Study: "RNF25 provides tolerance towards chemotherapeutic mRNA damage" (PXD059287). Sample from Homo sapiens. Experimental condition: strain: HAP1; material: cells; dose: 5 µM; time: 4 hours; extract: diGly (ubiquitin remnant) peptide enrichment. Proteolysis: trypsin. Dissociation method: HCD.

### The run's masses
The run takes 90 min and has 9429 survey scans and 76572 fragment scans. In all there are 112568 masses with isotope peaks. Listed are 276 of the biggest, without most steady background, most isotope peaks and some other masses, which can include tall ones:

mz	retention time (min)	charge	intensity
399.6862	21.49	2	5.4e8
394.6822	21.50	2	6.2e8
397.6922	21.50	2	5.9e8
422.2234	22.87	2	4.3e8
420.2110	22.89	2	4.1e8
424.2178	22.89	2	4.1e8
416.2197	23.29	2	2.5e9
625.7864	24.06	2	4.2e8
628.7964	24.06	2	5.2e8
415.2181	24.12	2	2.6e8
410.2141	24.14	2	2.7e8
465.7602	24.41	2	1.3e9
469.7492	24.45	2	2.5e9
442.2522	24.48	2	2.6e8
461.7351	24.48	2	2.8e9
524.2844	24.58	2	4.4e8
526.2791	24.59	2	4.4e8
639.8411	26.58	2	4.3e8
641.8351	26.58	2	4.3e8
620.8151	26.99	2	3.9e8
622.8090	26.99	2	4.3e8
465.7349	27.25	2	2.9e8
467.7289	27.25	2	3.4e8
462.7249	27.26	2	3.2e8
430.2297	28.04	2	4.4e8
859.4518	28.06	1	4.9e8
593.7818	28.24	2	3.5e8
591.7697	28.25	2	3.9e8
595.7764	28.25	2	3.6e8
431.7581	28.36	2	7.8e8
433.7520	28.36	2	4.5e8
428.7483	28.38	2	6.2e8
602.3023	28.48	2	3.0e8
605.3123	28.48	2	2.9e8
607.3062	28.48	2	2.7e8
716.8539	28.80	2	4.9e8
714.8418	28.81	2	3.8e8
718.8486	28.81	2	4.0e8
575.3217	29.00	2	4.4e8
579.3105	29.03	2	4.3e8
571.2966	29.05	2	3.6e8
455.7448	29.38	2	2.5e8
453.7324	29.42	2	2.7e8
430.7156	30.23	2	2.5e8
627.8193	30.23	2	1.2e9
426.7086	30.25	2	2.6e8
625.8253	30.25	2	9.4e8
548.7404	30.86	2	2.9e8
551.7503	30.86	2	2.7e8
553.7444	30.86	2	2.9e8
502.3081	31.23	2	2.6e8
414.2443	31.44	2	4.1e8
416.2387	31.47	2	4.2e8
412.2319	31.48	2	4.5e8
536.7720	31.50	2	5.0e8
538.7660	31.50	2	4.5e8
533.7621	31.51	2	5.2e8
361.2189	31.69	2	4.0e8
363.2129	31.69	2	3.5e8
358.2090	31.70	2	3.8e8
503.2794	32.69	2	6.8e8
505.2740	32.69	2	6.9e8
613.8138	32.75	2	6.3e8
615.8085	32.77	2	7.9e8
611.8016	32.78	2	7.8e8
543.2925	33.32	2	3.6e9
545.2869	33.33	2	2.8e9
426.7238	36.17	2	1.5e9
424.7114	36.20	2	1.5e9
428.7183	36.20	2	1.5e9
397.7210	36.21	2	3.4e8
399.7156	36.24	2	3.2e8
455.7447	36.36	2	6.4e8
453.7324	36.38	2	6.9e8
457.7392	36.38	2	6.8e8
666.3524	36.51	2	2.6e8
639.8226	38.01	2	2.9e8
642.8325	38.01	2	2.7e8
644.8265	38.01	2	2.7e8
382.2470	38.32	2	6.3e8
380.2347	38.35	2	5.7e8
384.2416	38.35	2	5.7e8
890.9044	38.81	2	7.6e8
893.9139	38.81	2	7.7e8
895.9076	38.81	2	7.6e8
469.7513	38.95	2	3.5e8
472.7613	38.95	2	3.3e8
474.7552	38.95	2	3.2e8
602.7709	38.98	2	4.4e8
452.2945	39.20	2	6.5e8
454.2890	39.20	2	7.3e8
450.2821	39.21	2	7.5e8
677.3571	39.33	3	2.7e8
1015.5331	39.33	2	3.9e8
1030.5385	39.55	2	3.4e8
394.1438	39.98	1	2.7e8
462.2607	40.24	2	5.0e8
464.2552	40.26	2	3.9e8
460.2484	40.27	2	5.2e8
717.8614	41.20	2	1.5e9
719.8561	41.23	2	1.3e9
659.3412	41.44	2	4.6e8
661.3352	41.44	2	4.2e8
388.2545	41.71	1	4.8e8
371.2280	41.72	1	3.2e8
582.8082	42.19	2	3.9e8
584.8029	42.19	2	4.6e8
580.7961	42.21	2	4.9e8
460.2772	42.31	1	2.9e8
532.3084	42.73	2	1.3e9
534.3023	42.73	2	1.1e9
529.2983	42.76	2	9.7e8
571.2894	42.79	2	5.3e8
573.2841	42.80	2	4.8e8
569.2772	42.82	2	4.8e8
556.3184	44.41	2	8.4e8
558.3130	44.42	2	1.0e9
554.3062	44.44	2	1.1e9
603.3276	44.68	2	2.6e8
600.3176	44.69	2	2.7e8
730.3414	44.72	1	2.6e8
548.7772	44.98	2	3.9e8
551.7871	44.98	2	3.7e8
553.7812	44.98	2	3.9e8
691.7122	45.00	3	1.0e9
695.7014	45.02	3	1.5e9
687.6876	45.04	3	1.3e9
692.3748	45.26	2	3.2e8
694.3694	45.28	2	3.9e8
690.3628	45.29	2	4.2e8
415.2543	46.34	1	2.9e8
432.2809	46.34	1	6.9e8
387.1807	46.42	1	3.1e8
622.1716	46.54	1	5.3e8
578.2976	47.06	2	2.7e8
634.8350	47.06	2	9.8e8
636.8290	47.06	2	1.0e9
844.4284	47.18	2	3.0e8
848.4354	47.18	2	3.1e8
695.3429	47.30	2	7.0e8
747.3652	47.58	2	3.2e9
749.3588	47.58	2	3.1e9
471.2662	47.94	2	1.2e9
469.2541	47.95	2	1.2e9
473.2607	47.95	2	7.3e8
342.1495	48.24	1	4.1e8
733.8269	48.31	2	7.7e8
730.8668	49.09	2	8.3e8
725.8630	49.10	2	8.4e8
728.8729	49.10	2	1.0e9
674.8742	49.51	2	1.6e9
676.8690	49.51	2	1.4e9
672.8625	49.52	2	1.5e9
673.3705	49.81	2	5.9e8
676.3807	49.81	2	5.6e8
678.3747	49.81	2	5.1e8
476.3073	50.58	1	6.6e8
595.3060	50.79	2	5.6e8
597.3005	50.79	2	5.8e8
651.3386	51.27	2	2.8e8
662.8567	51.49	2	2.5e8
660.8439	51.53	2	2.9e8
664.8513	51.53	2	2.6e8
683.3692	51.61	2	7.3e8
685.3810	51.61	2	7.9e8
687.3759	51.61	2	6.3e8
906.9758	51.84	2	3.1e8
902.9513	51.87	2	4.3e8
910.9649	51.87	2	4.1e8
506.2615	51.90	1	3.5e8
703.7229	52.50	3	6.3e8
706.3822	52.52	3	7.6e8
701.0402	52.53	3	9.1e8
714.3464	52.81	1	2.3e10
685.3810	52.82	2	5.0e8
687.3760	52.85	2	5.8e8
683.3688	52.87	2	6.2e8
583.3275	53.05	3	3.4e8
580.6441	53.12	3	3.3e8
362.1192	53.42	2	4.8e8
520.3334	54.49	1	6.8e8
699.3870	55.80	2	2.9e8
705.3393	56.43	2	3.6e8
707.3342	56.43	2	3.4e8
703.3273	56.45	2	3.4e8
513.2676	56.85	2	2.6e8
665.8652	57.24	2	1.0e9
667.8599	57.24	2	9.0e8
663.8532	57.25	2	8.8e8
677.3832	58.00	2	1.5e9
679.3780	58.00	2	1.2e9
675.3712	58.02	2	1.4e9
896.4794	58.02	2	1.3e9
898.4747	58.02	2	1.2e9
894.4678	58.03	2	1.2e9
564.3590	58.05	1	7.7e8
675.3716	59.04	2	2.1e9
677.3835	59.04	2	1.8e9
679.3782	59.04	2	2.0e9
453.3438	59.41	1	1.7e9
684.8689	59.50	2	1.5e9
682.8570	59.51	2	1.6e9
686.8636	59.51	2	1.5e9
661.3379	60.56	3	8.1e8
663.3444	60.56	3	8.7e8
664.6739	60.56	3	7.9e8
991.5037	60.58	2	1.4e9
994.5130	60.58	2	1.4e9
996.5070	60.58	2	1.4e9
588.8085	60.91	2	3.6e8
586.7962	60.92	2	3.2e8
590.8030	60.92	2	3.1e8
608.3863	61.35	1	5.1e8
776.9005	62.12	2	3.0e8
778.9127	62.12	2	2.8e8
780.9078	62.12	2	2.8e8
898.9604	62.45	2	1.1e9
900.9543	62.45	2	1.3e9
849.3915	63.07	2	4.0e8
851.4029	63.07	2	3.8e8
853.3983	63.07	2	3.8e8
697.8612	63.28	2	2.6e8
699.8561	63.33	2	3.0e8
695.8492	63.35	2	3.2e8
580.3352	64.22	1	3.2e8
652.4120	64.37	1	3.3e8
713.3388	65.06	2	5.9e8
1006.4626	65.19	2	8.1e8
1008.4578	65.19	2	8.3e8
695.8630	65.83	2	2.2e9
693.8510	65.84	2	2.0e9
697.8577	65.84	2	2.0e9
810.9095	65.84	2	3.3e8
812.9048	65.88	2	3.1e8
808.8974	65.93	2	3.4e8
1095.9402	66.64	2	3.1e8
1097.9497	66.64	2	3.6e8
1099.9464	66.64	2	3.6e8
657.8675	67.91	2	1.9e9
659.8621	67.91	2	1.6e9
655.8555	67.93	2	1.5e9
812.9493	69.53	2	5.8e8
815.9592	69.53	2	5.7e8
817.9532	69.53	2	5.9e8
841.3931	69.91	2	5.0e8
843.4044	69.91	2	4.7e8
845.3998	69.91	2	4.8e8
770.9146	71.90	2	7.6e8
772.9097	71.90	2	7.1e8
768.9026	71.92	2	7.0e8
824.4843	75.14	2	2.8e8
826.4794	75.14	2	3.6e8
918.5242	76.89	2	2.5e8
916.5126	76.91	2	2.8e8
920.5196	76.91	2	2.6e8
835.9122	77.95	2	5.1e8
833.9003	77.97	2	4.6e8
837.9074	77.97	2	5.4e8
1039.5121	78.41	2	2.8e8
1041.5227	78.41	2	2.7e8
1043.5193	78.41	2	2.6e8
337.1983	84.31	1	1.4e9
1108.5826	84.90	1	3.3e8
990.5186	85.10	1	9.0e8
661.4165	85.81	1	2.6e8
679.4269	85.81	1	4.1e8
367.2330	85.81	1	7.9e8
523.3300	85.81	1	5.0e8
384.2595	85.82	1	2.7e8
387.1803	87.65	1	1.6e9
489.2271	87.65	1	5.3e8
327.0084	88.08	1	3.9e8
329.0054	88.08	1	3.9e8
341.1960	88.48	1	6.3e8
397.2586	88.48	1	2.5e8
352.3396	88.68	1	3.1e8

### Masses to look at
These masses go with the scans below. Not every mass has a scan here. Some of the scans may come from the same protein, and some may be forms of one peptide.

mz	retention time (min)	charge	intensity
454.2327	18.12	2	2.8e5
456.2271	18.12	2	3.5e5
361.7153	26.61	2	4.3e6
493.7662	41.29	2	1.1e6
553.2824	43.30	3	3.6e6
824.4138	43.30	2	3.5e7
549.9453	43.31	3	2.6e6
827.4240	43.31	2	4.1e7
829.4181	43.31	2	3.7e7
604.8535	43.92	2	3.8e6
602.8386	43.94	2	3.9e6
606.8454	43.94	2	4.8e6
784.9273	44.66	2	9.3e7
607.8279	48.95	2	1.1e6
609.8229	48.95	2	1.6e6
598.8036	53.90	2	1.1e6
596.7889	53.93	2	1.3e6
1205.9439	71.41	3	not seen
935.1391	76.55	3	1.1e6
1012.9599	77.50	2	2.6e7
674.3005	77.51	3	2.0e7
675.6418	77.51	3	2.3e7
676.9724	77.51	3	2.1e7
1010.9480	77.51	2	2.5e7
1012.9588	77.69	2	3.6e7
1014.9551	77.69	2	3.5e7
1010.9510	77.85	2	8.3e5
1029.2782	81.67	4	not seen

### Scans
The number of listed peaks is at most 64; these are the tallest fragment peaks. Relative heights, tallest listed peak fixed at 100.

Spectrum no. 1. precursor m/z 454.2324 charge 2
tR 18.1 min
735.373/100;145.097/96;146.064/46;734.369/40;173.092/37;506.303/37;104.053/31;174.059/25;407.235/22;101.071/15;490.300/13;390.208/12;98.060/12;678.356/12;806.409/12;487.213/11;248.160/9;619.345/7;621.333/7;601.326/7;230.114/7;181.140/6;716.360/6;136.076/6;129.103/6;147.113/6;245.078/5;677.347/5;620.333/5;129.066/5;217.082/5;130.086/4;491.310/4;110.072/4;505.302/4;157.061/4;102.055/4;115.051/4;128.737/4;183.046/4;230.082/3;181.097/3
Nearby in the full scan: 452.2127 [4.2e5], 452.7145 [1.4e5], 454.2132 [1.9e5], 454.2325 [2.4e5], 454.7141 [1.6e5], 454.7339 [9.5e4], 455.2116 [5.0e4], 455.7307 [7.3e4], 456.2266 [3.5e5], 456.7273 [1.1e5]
Proposed sequence: TAGGDVPER(+6.02)
Confidence: 99%
Peaks accounted for: 101.071 AG-CO internal | 102.055 imm E | 115.051 GG internal | 129.066 AG internal | 145.097 a2 | 173.092 b2 | 181.140 y1 | 230.114 b3 | 390.208 y3-NH3 | 407.235 y3 | 506.303 y4 | 621.333 y5 | 678.356 y6 | 735.373 y7 | 806.409 y8

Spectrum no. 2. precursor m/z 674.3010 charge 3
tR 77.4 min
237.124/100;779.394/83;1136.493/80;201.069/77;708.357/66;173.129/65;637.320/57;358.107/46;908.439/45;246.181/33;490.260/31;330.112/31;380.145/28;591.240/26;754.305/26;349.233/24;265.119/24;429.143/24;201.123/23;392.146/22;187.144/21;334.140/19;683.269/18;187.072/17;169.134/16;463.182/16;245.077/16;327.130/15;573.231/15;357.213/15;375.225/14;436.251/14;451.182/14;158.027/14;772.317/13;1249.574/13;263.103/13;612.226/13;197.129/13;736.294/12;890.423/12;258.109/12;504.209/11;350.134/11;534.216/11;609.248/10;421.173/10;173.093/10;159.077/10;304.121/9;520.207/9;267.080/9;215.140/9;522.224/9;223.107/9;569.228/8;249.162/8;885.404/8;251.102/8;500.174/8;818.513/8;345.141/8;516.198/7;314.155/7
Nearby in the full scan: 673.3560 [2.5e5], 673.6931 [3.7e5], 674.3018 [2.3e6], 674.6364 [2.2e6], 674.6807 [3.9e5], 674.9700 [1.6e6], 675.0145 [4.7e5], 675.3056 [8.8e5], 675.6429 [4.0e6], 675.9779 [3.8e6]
Proposed sequence: TYDAASYIC[+125.0477]EAAFDEVK
Confidence: 90%
Peaks accounted for: 159.077 AS internal | 187.072 DA internal | 223.107 SY-CO internal | 237.124 a2 | 245.077 DE internal | 246.181 y2 | 251.102 SY internal | 258.109 DAA internal | 263.103 FD internal | 265.119 b2 | 330.112 C[+125.0477]E-CO internal | 334.140 AFD internal | 345.141 DAAS internal | 350.134 YDA internal | 357.213 y3-H2O | 358.107 C[+125.0477]E internal | 375.225 y3 | 380.145 b3 | 392.146 FDE internal | 421.173 YDAA internal | 429.143 C[+125.0477]EA internal | 451.182 b4 | 463.182 AFDE internal | 504.209 b5-H2O | 522.224 b5 | 591.240 b6-H2O | 609.248 b6 | 637.320 y5 | 708.357 y6 | 754.305 b7-H2O | 772.317 b7 | 779.394 y7 | 885.404 b8 | 890.423 y8-H2O | 908.439 y8 | 1136.493 y9 | 1249.574 y10

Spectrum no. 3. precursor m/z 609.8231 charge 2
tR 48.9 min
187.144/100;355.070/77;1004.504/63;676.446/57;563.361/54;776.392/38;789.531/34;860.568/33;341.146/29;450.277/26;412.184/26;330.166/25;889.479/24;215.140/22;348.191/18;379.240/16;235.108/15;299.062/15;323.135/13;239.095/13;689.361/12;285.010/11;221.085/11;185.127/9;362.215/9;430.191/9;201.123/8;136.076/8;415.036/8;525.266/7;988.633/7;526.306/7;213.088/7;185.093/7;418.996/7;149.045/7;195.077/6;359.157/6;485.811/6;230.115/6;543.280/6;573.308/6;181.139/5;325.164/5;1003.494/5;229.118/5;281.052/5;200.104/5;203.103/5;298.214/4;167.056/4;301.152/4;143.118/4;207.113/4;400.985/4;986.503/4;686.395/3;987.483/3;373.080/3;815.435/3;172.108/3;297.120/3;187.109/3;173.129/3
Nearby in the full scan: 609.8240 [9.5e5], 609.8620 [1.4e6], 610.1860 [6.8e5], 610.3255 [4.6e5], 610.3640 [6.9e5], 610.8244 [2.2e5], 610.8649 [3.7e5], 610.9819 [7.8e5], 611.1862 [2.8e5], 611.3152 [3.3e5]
Proposed sequence: TLDLSYNNIR(+10.01)
Confidence: 99%
Peaks accounted for: 136.076 imm Y | 185.127 y1 | 187.144 a2 | 215.140 b2 | 298.214 y2 | 330.166 b3 | 689.361 y5 | 776.392 y6 | 889.479 y7 | 986.503 y8-H2O | 987.483 y8-NH3 | 1004.504 y8

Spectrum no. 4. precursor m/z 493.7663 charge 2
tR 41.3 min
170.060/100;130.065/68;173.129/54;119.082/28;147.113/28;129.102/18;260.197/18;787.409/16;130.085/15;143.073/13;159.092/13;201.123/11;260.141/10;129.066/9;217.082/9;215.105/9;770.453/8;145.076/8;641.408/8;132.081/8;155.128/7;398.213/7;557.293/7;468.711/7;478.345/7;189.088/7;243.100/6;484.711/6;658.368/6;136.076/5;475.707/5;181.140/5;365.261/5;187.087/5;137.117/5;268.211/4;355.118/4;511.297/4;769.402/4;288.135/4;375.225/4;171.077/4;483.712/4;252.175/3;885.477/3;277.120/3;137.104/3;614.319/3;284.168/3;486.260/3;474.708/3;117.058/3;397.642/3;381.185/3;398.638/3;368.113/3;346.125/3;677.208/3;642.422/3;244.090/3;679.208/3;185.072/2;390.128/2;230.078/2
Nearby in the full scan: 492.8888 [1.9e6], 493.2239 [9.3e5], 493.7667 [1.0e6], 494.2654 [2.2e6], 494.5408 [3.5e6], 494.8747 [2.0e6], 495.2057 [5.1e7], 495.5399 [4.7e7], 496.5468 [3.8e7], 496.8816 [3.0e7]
Proposed sequence: TDEYLLAR(+6.02)
Confidence: 90%
Peaks accounted for: 136.076 imm Y | 181.140 y1 | 189.088 a2 | 217.082 b2 | 252.175 y2 | 346.125 b3 | 365.261 y3 | 478.345 y4 | 641.408 y5 | 770.453 y6 | 885.477 y7

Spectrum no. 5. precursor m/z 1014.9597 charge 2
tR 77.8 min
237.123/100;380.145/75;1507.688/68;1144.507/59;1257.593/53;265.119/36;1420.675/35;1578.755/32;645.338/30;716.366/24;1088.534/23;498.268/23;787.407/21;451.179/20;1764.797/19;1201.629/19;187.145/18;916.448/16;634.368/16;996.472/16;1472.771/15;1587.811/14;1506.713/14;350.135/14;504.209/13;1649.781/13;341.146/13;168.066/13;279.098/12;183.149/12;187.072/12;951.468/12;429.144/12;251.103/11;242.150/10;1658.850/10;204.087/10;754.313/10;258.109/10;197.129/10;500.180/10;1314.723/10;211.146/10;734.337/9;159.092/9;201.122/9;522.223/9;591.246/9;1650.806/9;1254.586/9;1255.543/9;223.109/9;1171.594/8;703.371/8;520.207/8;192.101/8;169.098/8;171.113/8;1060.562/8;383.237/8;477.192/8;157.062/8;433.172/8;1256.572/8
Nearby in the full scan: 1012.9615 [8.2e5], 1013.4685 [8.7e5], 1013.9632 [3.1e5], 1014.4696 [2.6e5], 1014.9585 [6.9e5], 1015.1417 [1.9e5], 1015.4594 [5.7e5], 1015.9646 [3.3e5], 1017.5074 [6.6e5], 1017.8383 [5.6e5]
Relative to scan 2, the neutral mass is about 8.02 Da heavier. Shared peaks include that scan's b2, b3, b4 and b5. Shifted by that mass: scan 2's y5 to 645.338, y6 to 716.366, y7 to 787.407, y8 to 916.448, y9 to 1144.507.
Proposed sequence: TYDAASYIC[+125.0477]EAAFDEVK[+8.0142]
Confidence: 90%
Peaks accounted for: 187.072 DA internal | 223.109 SY-CO internal | 237.123 a2 | 251.103 SY internal | 258.109 DAA internal | 265.119 b2 | 279.098 YD internal | 350.135 YDA internal | 380.145 b3 | 383.237 y3 | 429.144 C[+125.0477]EA internal | 433.172 b4-H2O | 451.179 b4 | 498.268 y4 | 500.180 C[+125.0477]EAA internal | 504.209 b5-H2O | 522.223 b5 | 591.246 b6-H2O | 645.338 y5 | 716.366 y6 | 754.313 b7-H2O | 787.407 y7 | 916.448 y8 | 1144.507 y9 | 1257.593 y10 | 1420.675 y11 | 1507.688 y12 | 1578.755 y13 | 1649.781 y14 | 1764.797 y15

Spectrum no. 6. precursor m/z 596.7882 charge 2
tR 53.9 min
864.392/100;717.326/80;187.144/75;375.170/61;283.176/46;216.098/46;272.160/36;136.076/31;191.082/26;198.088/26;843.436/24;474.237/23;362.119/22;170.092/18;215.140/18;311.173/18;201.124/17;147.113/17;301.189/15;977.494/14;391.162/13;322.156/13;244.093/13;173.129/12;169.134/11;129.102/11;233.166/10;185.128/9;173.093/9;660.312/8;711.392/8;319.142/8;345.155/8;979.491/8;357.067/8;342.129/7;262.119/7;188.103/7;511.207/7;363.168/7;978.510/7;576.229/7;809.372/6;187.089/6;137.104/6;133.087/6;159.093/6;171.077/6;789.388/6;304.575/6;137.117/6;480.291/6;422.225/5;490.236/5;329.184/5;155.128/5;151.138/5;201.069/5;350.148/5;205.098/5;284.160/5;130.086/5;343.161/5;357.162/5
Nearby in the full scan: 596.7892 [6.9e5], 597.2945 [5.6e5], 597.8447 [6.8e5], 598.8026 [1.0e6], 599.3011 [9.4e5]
Proposed sequence: GGTLFGGEVC[+125.0477]K
Confidence: 90%
Peaks accounted for: 129.102 y1-H2O | 130.086 y1-NH3 | 147.113 y1 | 188.103 a3 | 198.088 b3-H2O | 216.098 b3 | 244.093 GGE internal | 262.119 FGG internal | 272.160 GTL internal | 301.189 a4 | 311.173 b4-H2O | 329.184 b4 | 343.161 GGEV internal | 357.162 y2-H2O | 375.170 y2 | 391.162 FGGE internal | 474.237 y3 | 717.326 y6 | 864.392 y7

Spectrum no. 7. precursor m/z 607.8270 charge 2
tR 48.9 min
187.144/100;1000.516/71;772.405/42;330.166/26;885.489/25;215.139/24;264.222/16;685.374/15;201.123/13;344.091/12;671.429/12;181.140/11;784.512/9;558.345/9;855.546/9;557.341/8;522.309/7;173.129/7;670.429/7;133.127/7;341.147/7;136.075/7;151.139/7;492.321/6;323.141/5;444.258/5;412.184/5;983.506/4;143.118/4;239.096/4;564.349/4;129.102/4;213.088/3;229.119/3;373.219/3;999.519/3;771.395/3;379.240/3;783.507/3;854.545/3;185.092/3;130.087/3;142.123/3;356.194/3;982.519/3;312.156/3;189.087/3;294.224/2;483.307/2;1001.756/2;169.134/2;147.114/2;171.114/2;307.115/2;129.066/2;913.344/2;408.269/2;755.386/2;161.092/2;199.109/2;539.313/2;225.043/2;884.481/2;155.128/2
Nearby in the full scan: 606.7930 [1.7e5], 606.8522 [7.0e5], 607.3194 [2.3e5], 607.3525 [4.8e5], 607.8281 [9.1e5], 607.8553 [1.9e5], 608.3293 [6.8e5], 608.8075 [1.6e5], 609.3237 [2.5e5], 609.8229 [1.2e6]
Compared with scan 3, this peptide measures about 3.99 Da lighter. Recurring here: scan 3's b2 and b3. Moved by the same mass: that scan's y1 to 181.140, y2 to 294.224, y5 to 685.374, y6 to 772.405, y7 to 885.489.
Proposed sequence: TLDLSYNNIR(+6.02)
Confidence: 99%
Peaks accounted for: 136.075 imm Y | 173.129 LS-CO internal | 181.140 y1 | 187.144 a2 | 201.123 LS internal | 215.139 b2 | 229.119 LD internal | 294.224 y2 | 312.156 b3-H2O | 330.166 b3 | 408.269 y3 | 522.309 y4 | 685.374 y5 | 755.386 y6-NH3 | 772.405 y6 | 885.489 y7 | 1000.516 y8

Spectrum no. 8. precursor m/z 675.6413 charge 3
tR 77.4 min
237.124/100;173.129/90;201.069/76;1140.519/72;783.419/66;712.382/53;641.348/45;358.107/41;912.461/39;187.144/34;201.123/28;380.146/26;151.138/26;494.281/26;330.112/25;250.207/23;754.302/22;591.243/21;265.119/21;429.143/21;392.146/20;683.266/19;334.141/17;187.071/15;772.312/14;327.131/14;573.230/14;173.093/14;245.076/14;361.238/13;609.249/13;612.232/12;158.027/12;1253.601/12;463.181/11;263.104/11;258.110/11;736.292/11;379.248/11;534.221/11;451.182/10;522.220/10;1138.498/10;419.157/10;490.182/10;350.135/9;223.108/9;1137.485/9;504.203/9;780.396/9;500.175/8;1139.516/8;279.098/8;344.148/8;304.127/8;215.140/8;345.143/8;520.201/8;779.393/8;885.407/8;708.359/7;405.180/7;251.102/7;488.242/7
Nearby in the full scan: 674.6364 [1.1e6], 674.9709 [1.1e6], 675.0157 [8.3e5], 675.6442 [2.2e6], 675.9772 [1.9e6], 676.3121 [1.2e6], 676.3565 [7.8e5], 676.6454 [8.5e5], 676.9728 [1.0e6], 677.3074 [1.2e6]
Compared with scan 2, the neutral mass is about 4.02 Da heavier. Shared peaks include that scan's b2, b3, b4, b5, b6, b7 and b8. Shifted by that mass: scan 2's y2 to 250.207, y3 to 379.248, y5 to 641.348, y6 to 712.382, y7 to 783.419.
Proposed sequence: TYDAASYIC[+125.0477]EAAFDEVK[+4.0251]
Confidence: 90%
Peaks accounted for: 151.138 y1 | 187.071 DA internal | 223.108 SY-CO internal | 237.124 a2 | 245.076 DE internal | 250.207 y2 | 251.102 SY internal | 258.110 DAA internal | 263.104 FD internal | 265.119 b2 | 279.098 YD internal | 330.112 C[+125.0477]E-CO internal | 334.141 AFD internal | 344.148 DEV internal | 345.143 DAAS internal | 350.135 YDA internal | 358.107 C[+125.0477]E internal | 361.238 y3-H2O | 379.248 y3 | 380.146 b3 | 392.146 FDE internal | 405.180 AAFD internal | 429.143 C[+125.0477]EA internal | 451.182 b4 | 463.181 AFDE internal | 494.281 y4 | 504.203 b5-H2O | 522.220 b5 | 591.243 b6-H2O | 609.249 b6 | 641.348 y5 | 712.382 y6 | 754.302 b7-H2O | 772.312 b7 | 783.419 y7 | 885.407 b8 | 912.461 y8 | 1140.519 y9 | 1253.601 y10

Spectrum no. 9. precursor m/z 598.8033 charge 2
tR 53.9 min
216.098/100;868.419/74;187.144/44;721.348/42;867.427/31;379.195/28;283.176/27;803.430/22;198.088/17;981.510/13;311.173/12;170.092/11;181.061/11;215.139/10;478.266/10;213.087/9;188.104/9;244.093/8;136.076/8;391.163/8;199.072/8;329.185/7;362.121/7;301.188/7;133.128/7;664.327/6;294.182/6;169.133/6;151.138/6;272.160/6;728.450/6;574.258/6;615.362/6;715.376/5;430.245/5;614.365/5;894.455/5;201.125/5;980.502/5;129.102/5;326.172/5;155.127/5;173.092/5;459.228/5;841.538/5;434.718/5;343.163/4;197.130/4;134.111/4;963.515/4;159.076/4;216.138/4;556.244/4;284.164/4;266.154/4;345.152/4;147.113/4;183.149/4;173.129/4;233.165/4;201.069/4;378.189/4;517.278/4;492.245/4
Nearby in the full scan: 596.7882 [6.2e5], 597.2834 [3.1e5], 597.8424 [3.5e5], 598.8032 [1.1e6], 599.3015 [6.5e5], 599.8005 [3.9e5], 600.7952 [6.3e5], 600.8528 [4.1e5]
Relative to scan 6, this peptide measures about 4.03 Da heavier. The peaks in common include that scan's b3 and b4. Shifted by that mass: scan 6's y1 to 151.138, y2 to 379.195, y3 to 478.266, y6 to 721.348, y7 to 868.419.
Proposed sequence: GGTLFGGEVC[+125.0477]K[+4.0251]
Confidence: 90%
Peaks accounted for: 133.128 y1-H2O | 134.111 y1-NH3 | 151.138 y1 | 159.076 GT internal | 187.144 TL-CO internal | 188.104 a3 | 197.130 TL-H2O internal | 198.088 b3-H2O | 215.139 TL internal | 216.098 b3 | 244.093 GGE internal | 272.160 GTL internal | 301.188 a4 | 311.173 b4-H2O | 329.185 b4 | 343.163 GGEV internal | 379.195 y2 | 391.163 FGGE internal | 434.718 y7^2 | 478.266 y3 | 664.327 y5 | 721.348 y6 | 868.419 y7 | 981.510 y8

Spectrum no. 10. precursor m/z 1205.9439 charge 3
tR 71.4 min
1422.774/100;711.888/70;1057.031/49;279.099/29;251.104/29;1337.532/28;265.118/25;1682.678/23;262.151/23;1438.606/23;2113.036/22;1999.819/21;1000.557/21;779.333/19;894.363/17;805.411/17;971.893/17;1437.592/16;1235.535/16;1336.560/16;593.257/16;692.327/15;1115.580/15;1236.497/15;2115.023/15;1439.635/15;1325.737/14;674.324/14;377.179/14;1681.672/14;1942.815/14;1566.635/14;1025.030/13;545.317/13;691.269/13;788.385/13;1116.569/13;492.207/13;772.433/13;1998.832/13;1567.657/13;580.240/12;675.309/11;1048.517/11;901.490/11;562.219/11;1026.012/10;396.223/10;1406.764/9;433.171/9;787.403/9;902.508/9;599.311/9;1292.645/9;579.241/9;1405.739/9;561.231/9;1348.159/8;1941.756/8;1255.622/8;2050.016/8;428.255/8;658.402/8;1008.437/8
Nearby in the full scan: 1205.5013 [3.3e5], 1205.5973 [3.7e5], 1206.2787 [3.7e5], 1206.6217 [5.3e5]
Proposed sequence: DYVNSLLVQGGVGSLPGTSNSM(+15.99)PPLDVENIQK(+114.04)R selected as M+1
Confidence: 80%
Competing matches: DYVNSLLVQGGVGSLP(+15.99)GTSNSMPPLDVENIQK(+114.04)R selected as M+1 (prob. 5%); other (prob. 15%)
Peaks accounted for (first sequence): 251.104 a2 | 279.099 b2 | 428.255 NSLL internal | 492.207 b4 | 545.317 y3 | 561.231 b5-H2O | 562.219 b5-NH3 | 579.241 b5 | 580.240 b5 iso1 | 658.402 y4 | 674.324 b6-H2O | 675.309 b6-NH3 | 692.327 b6 | 711.888 y11^2 | 772.433 y5 | 787.403 b7-H2O | 788.385 b7-NH3 | 805.411 b7 | 901.490 y6 | 1000.557 y7 | 1025.030 y18-CH4SO^2 | 1048.517 y18-NH3^2 | 1057.031 y18^2 | 1115.580 y8 | 1325.737 y10 | 1405.739 y11-NH3 | 1422.774 y11 | 2113.036 y18

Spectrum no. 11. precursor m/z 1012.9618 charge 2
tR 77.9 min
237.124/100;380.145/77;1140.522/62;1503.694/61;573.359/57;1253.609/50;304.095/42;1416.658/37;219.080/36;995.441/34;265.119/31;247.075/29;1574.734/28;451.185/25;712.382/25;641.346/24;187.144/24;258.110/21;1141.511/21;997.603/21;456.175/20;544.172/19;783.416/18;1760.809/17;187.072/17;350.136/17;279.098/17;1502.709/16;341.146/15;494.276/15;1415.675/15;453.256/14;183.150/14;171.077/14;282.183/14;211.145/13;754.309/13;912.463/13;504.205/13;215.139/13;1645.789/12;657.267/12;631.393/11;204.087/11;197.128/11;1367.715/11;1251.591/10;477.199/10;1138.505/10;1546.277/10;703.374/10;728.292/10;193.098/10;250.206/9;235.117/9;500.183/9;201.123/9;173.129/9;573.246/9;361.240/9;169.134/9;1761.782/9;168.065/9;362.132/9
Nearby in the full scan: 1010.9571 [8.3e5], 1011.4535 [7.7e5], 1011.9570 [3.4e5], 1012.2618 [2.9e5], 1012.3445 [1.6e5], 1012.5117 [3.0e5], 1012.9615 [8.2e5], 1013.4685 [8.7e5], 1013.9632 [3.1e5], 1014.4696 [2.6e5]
Same neutral mass as scan 8, at another charge and at about the same time. Shared peaks include that scan's y2, y4, y5, y6, y7, y8, y9 and y10.
Proposed sequence: TYDAASYIC[+125.0477]EAAFDEVK[+4.0251]
Confidence: 90%
Peaks accounted for: 187.072 DA internal | 237.124 a2 | 250.206 y2 | 258.110 DAA internal | 265.119 b2 | 279.098 YD internal | 350.136 YDA internal | 361.240 y3-H2O | 362.132 b3-H2O | 380.145 b3 | 451.185 b4 | 494.276 y4 | 500.183 C[+125.0477]EAA internal | 504.205 b5-H2O | 641.346 y5 | 712.382 y6 | 754.309 b7-H2O | 783.416 y7 | 912.463 y8 | 1140.522 y9 | 1253.609 y10 | 1416.658 y11 | 1503.694 y12 | 1574.734 y13 | 1645.789 y14 | 1760.809 y15

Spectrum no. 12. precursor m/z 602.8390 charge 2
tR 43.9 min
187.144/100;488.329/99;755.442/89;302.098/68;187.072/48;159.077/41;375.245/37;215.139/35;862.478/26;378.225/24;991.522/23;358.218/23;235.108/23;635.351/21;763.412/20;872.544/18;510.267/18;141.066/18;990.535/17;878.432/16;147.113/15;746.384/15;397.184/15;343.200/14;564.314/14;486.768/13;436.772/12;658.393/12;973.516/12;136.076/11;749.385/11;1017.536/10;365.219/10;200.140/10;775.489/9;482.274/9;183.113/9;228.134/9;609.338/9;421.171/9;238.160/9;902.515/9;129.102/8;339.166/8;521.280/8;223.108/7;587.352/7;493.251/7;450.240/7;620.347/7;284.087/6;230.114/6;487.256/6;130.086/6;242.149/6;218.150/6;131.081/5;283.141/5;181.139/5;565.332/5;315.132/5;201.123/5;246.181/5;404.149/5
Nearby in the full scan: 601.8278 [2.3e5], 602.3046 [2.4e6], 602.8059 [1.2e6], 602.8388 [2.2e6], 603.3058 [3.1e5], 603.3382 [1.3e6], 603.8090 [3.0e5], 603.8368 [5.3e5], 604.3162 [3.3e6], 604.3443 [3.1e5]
Proposed sequence: TLQVQAAQFAK
Confidence: 99%
Peaks accounted for: 129.102 y1-H2O | 130.086 y1-NH3 | 147.113 y1 | 187.144 a2 | 200.140 y2-H2O | 201.123 y2-NH3 | 215.139 b2 | 218.150 y2 | 343.200 b3 | 365.219 y3 | 487.256 y9-NH3^2 | 564.314 y5 | 635.351 y6 | 746.384 y7-NH3 | 763.412 y7 | 862.478 y8 | 973.516 y9-NH3 | 990.535 y9
Looks chimeric with: GEDFPANNIVK (2+), giving 187.072 b2 | 246.181 y2 | 302.098 b3 | 587.352 y5 | 658.393 y6 | 755.442 y7 | 902.515 y8 | 1017.536 y9

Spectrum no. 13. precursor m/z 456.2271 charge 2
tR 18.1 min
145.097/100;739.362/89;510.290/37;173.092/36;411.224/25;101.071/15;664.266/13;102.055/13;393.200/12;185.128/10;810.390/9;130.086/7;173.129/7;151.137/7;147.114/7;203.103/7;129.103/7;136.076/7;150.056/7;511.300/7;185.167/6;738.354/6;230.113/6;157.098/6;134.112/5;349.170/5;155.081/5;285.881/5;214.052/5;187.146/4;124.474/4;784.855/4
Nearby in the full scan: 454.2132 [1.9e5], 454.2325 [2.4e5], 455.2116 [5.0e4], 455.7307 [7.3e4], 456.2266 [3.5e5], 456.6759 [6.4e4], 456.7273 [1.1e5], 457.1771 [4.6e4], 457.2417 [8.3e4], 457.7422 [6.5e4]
Against scan 1, the neutral mass is about 3.99 Da heavier. Shared peaks include scan 1's b2 and b3. Shifted by that mass: that scan's y1 to 185.128, y3 to 411.224, y4 to 510.290, y7 to 739.362, y8 to 810.390.
Proposed sequence: TAGGDVPER(+10.01)
Confidence: 99%
Peaks accounted for: 102.055 imm E | 145.097 a2 | 155.081 b2-H2O | 173.092 b2 | 185.128 y1 | 230.113 b3 | 411.224 y3 | 510.290 y4 | 739.362 y7 | 810.390 y8

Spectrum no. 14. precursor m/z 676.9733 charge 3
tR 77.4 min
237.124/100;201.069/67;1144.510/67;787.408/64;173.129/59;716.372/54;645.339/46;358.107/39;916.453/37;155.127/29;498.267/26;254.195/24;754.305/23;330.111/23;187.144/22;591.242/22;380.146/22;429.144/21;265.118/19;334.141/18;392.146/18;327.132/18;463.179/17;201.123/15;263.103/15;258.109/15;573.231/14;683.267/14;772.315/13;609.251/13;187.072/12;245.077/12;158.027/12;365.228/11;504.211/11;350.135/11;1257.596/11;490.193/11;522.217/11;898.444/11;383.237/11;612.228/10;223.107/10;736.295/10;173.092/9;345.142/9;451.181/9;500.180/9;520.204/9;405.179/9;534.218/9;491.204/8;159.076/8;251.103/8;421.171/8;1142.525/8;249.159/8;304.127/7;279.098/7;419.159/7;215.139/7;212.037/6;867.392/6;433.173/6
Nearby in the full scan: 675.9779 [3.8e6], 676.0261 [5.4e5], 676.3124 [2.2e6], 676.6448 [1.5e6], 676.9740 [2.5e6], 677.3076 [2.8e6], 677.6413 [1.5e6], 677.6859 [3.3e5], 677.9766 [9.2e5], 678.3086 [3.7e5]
Same neutral mass as scan 5, in a different charge state and at about the same time. Recurring here: scan 5's y3, y4, y5, y6, y7, y8, y9 and y10.
Proposed sequence: TYDAASYIC[+125.0477]EAAFDEVK[+8.0142]
Confidence: 90%
Peaks accounted for: 155.127 y1 | 159.076 AS internal | 187.072 DA internal | 223.107 SY-CO internal | 237.124 a2 | 245.077 DE internal | 251.103 SY internal | 254.195 y2 | 258.109 DAA internal | 263.103 FD internal | 265.118 b2 | 279.098 YD internal | 330.111 C[+125.0477]E-CO internal | 334.141 AFD internal | 345.142 DAAS internal | 350.135 YDA internal | 358.107 C[+125.0477]E internal | 365.228 y3-H2O | 380.146 b3 | 383.237 y3 | 392.146 FDE internal | 405.179 AAFD internal | 421.171 YDAA internal | 429.144 C[+125.0477]EA internal | 433.173 b4-H2O | 451.181 b4 | 498.267 y4 | 500.180 C[+125.0477]EAA internal | 504.211 b5-H2O | 522.217 b5 | 591.242 b6-H2O | 609.251 b6 | 645.339 y5 | 716.372 y6 | 754.305 b7-H2O | 772.315 b7 | 787.408 y7 | 867.392 b8-H2O | 898.444 y8-H2O | 916.453 y8 | 1144.510 y9 | 1257.596 y10

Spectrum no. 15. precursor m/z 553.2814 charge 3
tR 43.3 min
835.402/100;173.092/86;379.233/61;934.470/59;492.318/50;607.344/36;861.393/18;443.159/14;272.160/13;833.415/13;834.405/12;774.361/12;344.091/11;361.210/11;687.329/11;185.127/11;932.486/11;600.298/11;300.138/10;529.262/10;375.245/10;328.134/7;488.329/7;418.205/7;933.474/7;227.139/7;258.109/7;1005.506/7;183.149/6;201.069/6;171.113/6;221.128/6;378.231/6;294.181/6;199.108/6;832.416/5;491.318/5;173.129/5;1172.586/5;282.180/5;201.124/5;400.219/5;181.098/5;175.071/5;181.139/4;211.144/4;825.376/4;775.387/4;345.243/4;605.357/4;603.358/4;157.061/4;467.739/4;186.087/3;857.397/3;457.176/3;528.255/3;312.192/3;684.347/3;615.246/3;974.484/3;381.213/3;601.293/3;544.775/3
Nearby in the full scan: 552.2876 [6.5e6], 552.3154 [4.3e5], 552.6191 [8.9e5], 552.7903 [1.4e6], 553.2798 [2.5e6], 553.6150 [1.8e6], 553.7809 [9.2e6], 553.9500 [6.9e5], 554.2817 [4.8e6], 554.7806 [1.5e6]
Proposed sequence: SSTPLPTISSSAENTR(+10.01)
Confidence: 90%
Peaks accounted for: 157.061 b2-H2O | 175.071 b2 | 185.127 y1 | 258.109 b3-H2O | 400.219 y3 | 529.262 y4 | 600.298 y5 | 687.329 y6 | 774.361 y7 | 861.393 y8 | 974.484 y9 | 1172.586 y11

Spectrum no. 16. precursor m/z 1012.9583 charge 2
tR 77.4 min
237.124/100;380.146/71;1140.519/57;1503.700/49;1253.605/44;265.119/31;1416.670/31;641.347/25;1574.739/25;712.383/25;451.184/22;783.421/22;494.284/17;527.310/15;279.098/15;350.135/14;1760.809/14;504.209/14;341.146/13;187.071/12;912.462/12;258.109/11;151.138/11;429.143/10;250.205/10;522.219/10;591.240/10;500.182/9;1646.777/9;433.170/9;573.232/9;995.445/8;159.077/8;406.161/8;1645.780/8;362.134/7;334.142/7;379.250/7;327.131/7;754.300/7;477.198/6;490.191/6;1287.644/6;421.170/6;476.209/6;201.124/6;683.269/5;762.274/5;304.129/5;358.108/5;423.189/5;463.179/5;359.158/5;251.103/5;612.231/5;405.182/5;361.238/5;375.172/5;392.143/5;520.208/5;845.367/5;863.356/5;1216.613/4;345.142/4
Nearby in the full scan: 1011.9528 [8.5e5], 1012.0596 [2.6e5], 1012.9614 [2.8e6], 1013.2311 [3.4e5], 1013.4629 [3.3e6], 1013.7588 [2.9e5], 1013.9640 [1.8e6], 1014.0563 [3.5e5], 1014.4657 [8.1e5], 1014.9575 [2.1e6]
The same neutral mass as scan 8, at another charge and at about the same time. Recurring here: scan 8's y2, y3, y5, y6, y7, y8, y9 and y10.
Proposed sequence: TYDAASYIC[+125.0477]EAAFDEVK[+4.0251]
Confidence: 90%
Peaks accounted for: 151.138 y1 | 159.077 AS internal | 187.071 DA internal | 237.124 a2 | 250.205 y2 | 251.103 SY internal | 258.109 DAA internal | 265.119 b2 | 279.098 YD internal | 334.142 AFD internal | 345.142 DAAS internal | 350.135 YDA internal | 358.108 C[+125.0477]E internal | 361.238 y3-H2O | 362.134 b3-H2O | 379.250 y3 | 380.146 b3 | 421.170 YDAA internal | 423.189 a4 | 429.143 C[+125.0477]EA internal | 433.170 b4-H2O | 451.184 b4 | 500.182 C[+125.0477]EAA internal | 504.209 b5-H2O | 522.219 b5 | 591.240 b6-H2O | 641.347 y5 | 712.383 y6 | 754.300 b7-H2O | 783.421 y7 | 912.462 y8 | 1140.519 y9 | 1253.605 y10 | 1416.670 y11 | 1503.700 y12 | 1574.739 y13 | 1645.780 y14 | 1646.777 y14 iso1 | 1760.809 y15

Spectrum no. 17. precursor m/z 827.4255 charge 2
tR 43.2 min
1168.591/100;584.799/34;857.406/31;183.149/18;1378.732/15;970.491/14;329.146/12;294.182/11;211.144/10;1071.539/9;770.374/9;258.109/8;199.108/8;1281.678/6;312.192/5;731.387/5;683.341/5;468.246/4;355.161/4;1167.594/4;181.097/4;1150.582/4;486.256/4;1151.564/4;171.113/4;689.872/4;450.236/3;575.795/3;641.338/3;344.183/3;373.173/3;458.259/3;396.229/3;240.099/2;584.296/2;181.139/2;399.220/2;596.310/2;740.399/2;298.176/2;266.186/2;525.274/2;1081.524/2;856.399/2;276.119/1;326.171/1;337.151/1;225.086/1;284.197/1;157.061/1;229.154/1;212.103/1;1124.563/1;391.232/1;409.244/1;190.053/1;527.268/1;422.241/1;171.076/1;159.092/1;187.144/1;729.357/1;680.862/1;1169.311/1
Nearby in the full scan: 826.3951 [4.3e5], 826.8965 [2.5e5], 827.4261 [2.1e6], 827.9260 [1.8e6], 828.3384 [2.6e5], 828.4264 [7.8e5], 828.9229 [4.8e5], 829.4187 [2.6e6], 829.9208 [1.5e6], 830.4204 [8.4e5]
Against scan 15, the neutral mass is about 3.99 Da lighter. Moved by the same mass: that scan's y1 to 181.139, y3 to 396.229, y4 to 525.274, y5 to 596.310, y6 to 683.341.
Proposed sequence: SSTPLPTISSSAENTR(+6.02)
Confidence: 99%
Peaks accounted for: 157.061 b2-H2O | 171.113 TP-CO internal | 181.097 TP-H2O internal | 181.139 y1 | 183.149 PL-CO internal | 199.108 TP internal | 211.144 PL internal | 258.109 b3-H2O | 276.119 b3 | 294.182 TPL-H2O internal | 312.192 TPL internal | 355.161 b4-H2O | 373.173 b4 | 396.229 y3 | 409.244 TPLP internal | 458.259 a5 | 468.246 b5-H2O | 486.256 b5 | 525.274 y4 | 527.268 y10-H2O^2 | 575.795 y11-H2O^2 | 584.799 y11^2 | 596.310 y5 | 641.338 y12^2 | 680.862 y13-H2O^2 | 683.341 y6 | 689.872 y13^2 | 731.387 y14-H2O^2 | 740.399 y14^2 | 770.374 y7 | 857.406 y8 | 970.491 y9 | 1071.539 y10 | 1150.582 y11-H2O | 1151.564 y11-NH3 | 1168.591 y11 | 1281.678 y12 | 1378.732 y13

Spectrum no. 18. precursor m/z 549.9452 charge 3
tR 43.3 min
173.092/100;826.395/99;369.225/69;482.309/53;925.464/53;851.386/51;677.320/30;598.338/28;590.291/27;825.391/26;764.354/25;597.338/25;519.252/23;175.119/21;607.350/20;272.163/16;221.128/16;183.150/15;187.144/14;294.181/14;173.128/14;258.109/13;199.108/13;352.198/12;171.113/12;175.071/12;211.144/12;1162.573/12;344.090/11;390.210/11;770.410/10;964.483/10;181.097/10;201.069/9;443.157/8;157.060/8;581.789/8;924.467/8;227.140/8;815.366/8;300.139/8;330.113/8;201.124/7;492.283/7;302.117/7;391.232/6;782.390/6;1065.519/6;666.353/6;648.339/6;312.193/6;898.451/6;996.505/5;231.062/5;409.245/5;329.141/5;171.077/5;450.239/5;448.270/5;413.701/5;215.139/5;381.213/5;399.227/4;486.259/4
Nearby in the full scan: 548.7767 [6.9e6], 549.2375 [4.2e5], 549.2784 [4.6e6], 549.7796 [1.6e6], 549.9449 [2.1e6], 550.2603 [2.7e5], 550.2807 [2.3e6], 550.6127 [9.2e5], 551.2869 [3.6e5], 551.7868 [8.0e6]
Compared with scan 17, this peptide measures about 6.02 Da lighter. Recurring here: that scan's b5. Shifted by that mass: that scan's y1 to 175.119, y3 to 390.210, y4 to 519.252, y5 to 590.291, y6 to 677.320.
Proposed sequence: SSTPLPTISSSAENTR
Confidence: 99%
Peaks accounted for: 157.060 b2-H2O | 175.071 b2 | 175.119 y1 | 258.109 b3-H2O | 294.181 TPL-H2O internal | 312.193 TPL internal | 390.210 y3 | 399.227 STPL internal | 409.245 TPLP internal | 486.259 b5 | 519.252 y4 | 581.789 y11^2 | 590.291 y5 | 666.353 b7-H2O | 677.320 y6 | 764.354 y7 | 851.386 y8 | 1065.519 y10 | 1162.573 y11

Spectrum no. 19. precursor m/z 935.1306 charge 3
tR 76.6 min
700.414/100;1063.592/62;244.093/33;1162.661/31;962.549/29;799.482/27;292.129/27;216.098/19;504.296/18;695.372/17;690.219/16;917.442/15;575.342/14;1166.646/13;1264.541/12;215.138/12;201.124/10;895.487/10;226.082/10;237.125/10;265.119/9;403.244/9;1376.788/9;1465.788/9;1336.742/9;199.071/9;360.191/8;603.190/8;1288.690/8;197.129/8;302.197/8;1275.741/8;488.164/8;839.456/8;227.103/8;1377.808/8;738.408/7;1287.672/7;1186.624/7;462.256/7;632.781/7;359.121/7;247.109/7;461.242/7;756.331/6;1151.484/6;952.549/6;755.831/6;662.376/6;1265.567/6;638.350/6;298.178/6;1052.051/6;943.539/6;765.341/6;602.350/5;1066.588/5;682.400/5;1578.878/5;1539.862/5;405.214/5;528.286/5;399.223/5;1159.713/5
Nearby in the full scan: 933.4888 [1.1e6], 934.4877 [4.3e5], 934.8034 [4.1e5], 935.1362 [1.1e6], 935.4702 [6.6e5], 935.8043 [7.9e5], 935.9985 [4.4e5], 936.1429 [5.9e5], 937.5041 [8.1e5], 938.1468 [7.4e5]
Proposed sequence: QEDK(+114.04)DDLDVTELTNEDLLDQLVK selected as M+1
Confidence: 55%
Competing matches: other (prob. 45%)
Peaks accounted for: 528.286 y9-NH3^2 | 602.350 y5 | 943.539 y8 | 1186.624 y10 | 1287.672 y11

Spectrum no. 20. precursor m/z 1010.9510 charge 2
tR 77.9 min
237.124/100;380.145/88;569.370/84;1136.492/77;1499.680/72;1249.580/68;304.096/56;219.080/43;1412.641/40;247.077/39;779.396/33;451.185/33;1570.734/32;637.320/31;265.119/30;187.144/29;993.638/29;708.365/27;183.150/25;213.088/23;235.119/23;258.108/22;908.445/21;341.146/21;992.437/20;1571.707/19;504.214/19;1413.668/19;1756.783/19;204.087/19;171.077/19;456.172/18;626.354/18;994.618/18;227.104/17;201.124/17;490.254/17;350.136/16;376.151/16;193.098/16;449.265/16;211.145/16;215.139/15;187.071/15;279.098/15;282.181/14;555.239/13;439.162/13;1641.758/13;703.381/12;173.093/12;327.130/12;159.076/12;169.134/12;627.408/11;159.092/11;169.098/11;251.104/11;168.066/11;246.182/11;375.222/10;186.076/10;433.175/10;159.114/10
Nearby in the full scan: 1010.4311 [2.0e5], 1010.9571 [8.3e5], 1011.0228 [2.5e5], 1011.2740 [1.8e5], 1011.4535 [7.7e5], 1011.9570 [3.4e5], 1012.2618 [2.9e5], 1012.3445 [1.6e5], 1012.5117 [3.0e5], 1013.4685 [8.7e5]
Same neutral mass as scan 2, in a different charge state and at about the same time. Recurring here: that scan's y2, y3, y5, y6, y7, y8, y9 and y10.
Proposed sequence: TYDAASYIC[+125.0477]EAAFDEVK
Confidence: 90%
Peaks accounted for: 159.076 AS internal | 187.071 DA internal | 237.124 a2 | 246.182 y2 | 251.104 SY internal | 258.108 DAA internal | 265.119 b2 | 279.098 YD internal | 350.136 YDA internal | 375.222 y3 | 380.145 b3 | 433.175 b4-H2O | 451.185 b4 | 490.254 y4 | 504.214 b5-H2O | 637.320 y5 | 708.365 y6 | 779.396 y7 | 908.445 y8 | 1136.492 y9 | 1249.580 y10 | 1412.641 y11 | 1499.680 y12 | 1570.734 y13 | 1641.758 y14 | 1756.783 y15

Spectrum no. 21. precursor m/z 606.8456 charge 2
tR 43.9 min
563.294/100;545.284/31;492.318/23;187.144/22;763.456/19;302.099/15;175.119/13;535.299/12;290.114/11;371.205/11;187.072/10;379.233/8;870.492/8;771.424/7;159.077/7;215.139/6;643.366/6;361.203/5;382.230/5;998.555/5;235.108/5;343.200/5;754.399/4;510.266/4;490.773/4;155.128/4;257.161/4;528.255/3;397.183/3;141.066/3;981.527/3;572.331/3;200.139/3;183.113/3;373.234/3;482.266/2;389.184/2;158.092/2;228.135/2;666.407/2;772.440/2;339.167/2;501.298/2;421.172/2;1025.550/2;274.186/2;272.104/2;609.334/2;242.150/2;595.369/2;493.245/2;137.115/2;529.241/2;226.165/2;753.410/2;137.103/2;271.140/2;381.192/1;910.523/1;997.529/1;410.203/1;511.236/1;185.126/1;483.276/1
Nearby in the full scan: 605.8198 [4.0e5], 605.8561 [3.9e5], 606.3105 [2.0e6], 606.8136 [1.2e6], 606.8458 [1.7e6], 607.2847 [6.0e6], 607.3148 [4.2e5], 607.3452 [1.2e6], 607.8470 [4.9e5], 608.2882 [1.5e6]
Compared with scan 12, this peptide measures about 8.01 Da heavier. Shared peaks include scan 12's b2 and b3. Moved by the same mass: that scan's y1 to 155.128, y2 to 226.165, y3 to 373.234, y5 to 572.331, y6 to 643.366.
Proposed sequence: TLQVQAAQFAK(+8.01)
Confidence: 99%
Peaks accounted for: 155.128 y1 | 187.144 a2 | 215.139 b2 | 226.165 y2 | 343.200 b3 | 373.234 y3 | 501.298 y4 | 572.331 y5 | 643.366 y6 | 754.399 y7-NH3 | 771.424 y7 | 870.492 y8 | 981.527 y9-NH3 | 998.555 y9

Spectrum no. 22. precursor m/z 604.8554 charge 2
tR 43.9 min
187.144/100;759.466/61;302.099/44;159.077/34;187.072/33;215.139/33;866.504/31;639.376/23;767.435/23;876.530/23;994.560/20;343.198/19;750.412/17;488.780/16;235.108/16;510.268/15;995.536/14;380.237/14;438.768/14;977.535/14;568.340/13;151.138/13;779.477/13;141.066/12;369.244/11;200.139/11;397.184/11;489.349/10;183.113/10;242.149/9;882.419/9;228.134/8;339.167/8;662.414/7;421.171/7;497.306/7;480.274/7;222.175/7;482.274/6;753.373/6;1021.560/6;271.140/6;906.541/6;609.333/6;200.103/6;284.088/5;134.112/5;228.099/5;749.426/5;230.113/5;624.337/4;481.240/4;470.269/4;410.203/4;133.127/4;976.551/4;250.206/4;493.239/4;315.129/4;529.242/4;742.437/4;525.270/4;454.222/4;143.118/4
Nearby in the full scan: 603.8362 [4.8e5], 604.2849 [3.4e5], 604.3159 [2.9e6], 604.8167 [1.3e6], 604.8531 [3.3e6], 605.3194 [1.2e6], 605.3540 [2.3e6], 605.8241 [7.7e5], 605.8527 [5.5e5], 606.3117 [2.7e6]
Compared with scan 12, the neutral mass is about 4.03 Da heavier. Recurring here: that scan's b2 and b3. Shifted by that mass: scan 12's y3 to 369.244, y5 to 568.340, y6 to 639.376, y7 to 767.435, y8 to 866.504.
Proposed sequence: TLQVQAAQFAK(+4.03)
Confidence: 99%
Peaks accounted for: 133.127 y1-H2O | 134.112 y1-NH3 | 151.138 y1 | 187.144 a2 | 200.103 QA internal | 200.139 QV-CO internal | 215.139 b2 | 222.175 y2 | 228.134 QV internal | 242.149 LQ internal | 271.140 QAA internal | 343.198 b3 | 369.244 y3 | 480.274 y4-NH3 | 497.306 y4 | 568.340 y5 | 624.337 b6-NH3 | 639.376 y6 | 750.412 y7-NH3 | 767.435 y7 | 866.504 y8 | 977.535 y9-NH3 | 994.560 y9

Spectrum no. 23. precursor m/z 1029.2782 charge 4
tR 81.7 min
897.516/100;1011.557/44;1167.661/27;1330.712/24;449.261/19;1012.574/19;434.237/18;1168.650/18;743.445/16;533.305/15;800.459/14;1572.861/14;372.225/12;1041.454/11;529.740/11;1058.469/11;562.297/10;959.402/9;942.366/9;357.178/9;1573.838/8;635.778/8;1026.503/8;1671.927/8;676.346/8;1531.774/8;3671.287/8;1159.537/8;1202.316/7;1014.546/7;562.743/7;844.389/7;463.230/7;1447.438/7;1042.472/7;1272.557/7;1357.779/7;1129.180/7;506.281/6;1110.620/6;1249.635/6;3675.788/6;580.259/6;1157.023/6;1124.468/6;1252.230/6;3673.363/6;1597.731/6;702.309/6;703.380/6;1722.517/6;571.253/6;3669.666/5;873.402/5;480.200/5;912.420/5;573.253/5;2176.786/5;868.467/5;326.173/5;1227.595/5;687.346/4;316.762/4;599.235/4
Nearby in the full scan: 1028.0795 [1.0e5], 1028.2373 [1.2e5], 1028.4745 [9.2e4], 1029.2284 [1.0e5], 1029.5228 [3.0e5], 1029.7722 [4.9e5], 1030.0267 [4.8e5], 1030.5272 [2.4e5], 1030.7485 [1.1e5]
Proposed sequence: QEDKDDLDVTELTNEDLLDQLVK(+114.04)YGVNPGPIVGTTR
Confidence: 90%
Peaks accounted for: 357.178 LDQ internal | 372.225 y7^2 | 434.237 y4 | 449.261 y9^2 | 463.230 K(+114.04)YG internal | 480.200 b8^2 | 506.281 y10^2 | 529.740 b9^2 | 533.305 y5 | 562.297 VK(+114.04)YG internal | 571.253 b10-H2O^2 | 580.259 b10^2 | 599.235 b5-NH3 | 635.778 b11-H2O^2 | 743.445 y7 | 800.459 y8 | 873.402 b15^2 | 897.516 y9 | 942.366 b8-NH3 | 959.402 b8 | 1011.557 y10 | 1014.546 y18^2 | 1041.454 b9-NH3 | 1058.469 b9 | 1110.620 y11 | 1157.023 b20-NH3^2 | 1167.661 y12 | 1227.595 b32^3 | 1330.712 y13 | 1572.861 y14 | 1671.927 y15

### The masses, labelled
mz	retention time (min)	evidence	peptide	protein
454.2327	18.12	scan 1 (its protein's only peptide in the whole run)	TAGGDVPER(+6.02)	MYORG (rests on one peptide)
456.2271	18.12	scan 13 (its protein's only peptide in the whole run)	TAGGDVPER(+10.01)	MYORG (rests on one peptide)
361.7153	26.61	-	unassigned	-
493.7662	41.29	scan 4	TDEYLLAR(+6.02)	DAB2
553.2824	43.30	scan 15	SSTPLPTISSSAENTR(+10.01)	TMPO
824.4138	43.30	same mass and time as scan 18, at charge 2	SSTPLPTISSSAENTR	TMPO
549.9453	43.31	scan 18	SSTPLPTISSSAENTR	TMPO
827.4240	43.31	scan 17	SSTPLPTISSSAENTR(+6.02)	TMPO
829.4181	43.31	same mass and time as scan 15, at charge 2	SSTPLPTISSSAENTR(+10.01)	TMPO
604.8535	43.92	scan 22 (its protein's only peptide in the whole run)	TLQVQAAQFAK(+4.03)	BLOC1S1 (rests on one peptide)
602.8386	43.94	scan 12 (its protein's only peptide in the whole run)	TLQVQAAQFAK	BLOC1S1 (rests on one peptide)
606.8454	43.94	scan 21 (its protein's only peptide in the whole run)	TLQVQAAQFAK(+8.01)	BLOC1S1 (rests on one peptide)
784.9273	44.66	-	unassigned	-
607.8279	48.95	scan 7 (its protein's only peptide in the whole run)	TLDLSYNNIR(+6.02)	LGR4 (rests on one peptide)
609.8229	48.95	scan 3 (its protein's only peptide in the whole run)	TLDLSYNNIR(+10.01)	LGR4 (rests on one peptide)
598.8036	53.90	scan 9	GGTLFGGEVC[+125.0477]K[+4.0251]	TMPO
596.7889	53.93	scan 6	GGTLFGGEVC[+125.0477]K	TMPO
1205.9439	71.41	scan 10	DYVNSLLVQGGVGSLPGTSNSM(+15.99)PPLDVENIQK(+114.04)R selected as M+1 (site uncertain)	TMPO
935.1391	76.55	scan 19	QEDK(+114.04)DDLDVTELTNEDLLDQLVK selected as M+1 (uncertain)	TMPO, if the peptide is right
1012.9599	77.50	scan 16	TYDAASYIC[+125.0477]EAAFDEVK[+4.0251]	TMPO
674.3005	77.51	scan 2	TYDAASYIC[+125.0477]EAAFDEVK	TMPO
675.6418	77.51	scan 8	TYDAASYIC[+125.0477]EAAFDEVK[+4.0251]	TMPO
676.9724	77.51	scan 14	TYDAASYIC[+125.0477]EAAFDEVK[+8.0142]	TMPO
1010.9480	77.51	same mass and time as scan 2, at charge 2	TYDAASYIC[+125.0477]EAAFDEVK	TMPO
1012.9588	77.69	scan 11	TYDAASYIC[+125.0477]EAAFDEVK[+4.0251]	TMPO
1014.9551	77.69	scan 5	TYDAASYIC[+125.0477]EAAFDEVK[+8.0142]	TMPO
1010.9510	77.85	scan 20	TYDAASYIC[+125.0477]EAAFDEVK	TMPO
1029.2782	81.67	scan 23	QEDKDDLDVTELTNEDLLDQLVK(+114.04)YGVNPGPIVGTTR	TMPO

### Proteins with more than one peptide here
- Scans 2, 5, 6, 8, 9, 10, 11, 14, 15, 16, 17, 18, 20 and 23: 5 peptides of Lamina-associated polypeptide 2, isoform alpha (TMPO, P42166). These scans cover residues 104-139, 158-173, 379-411, 621-637 and 675-685 of its 694 residues. Scan 19 may belong here too.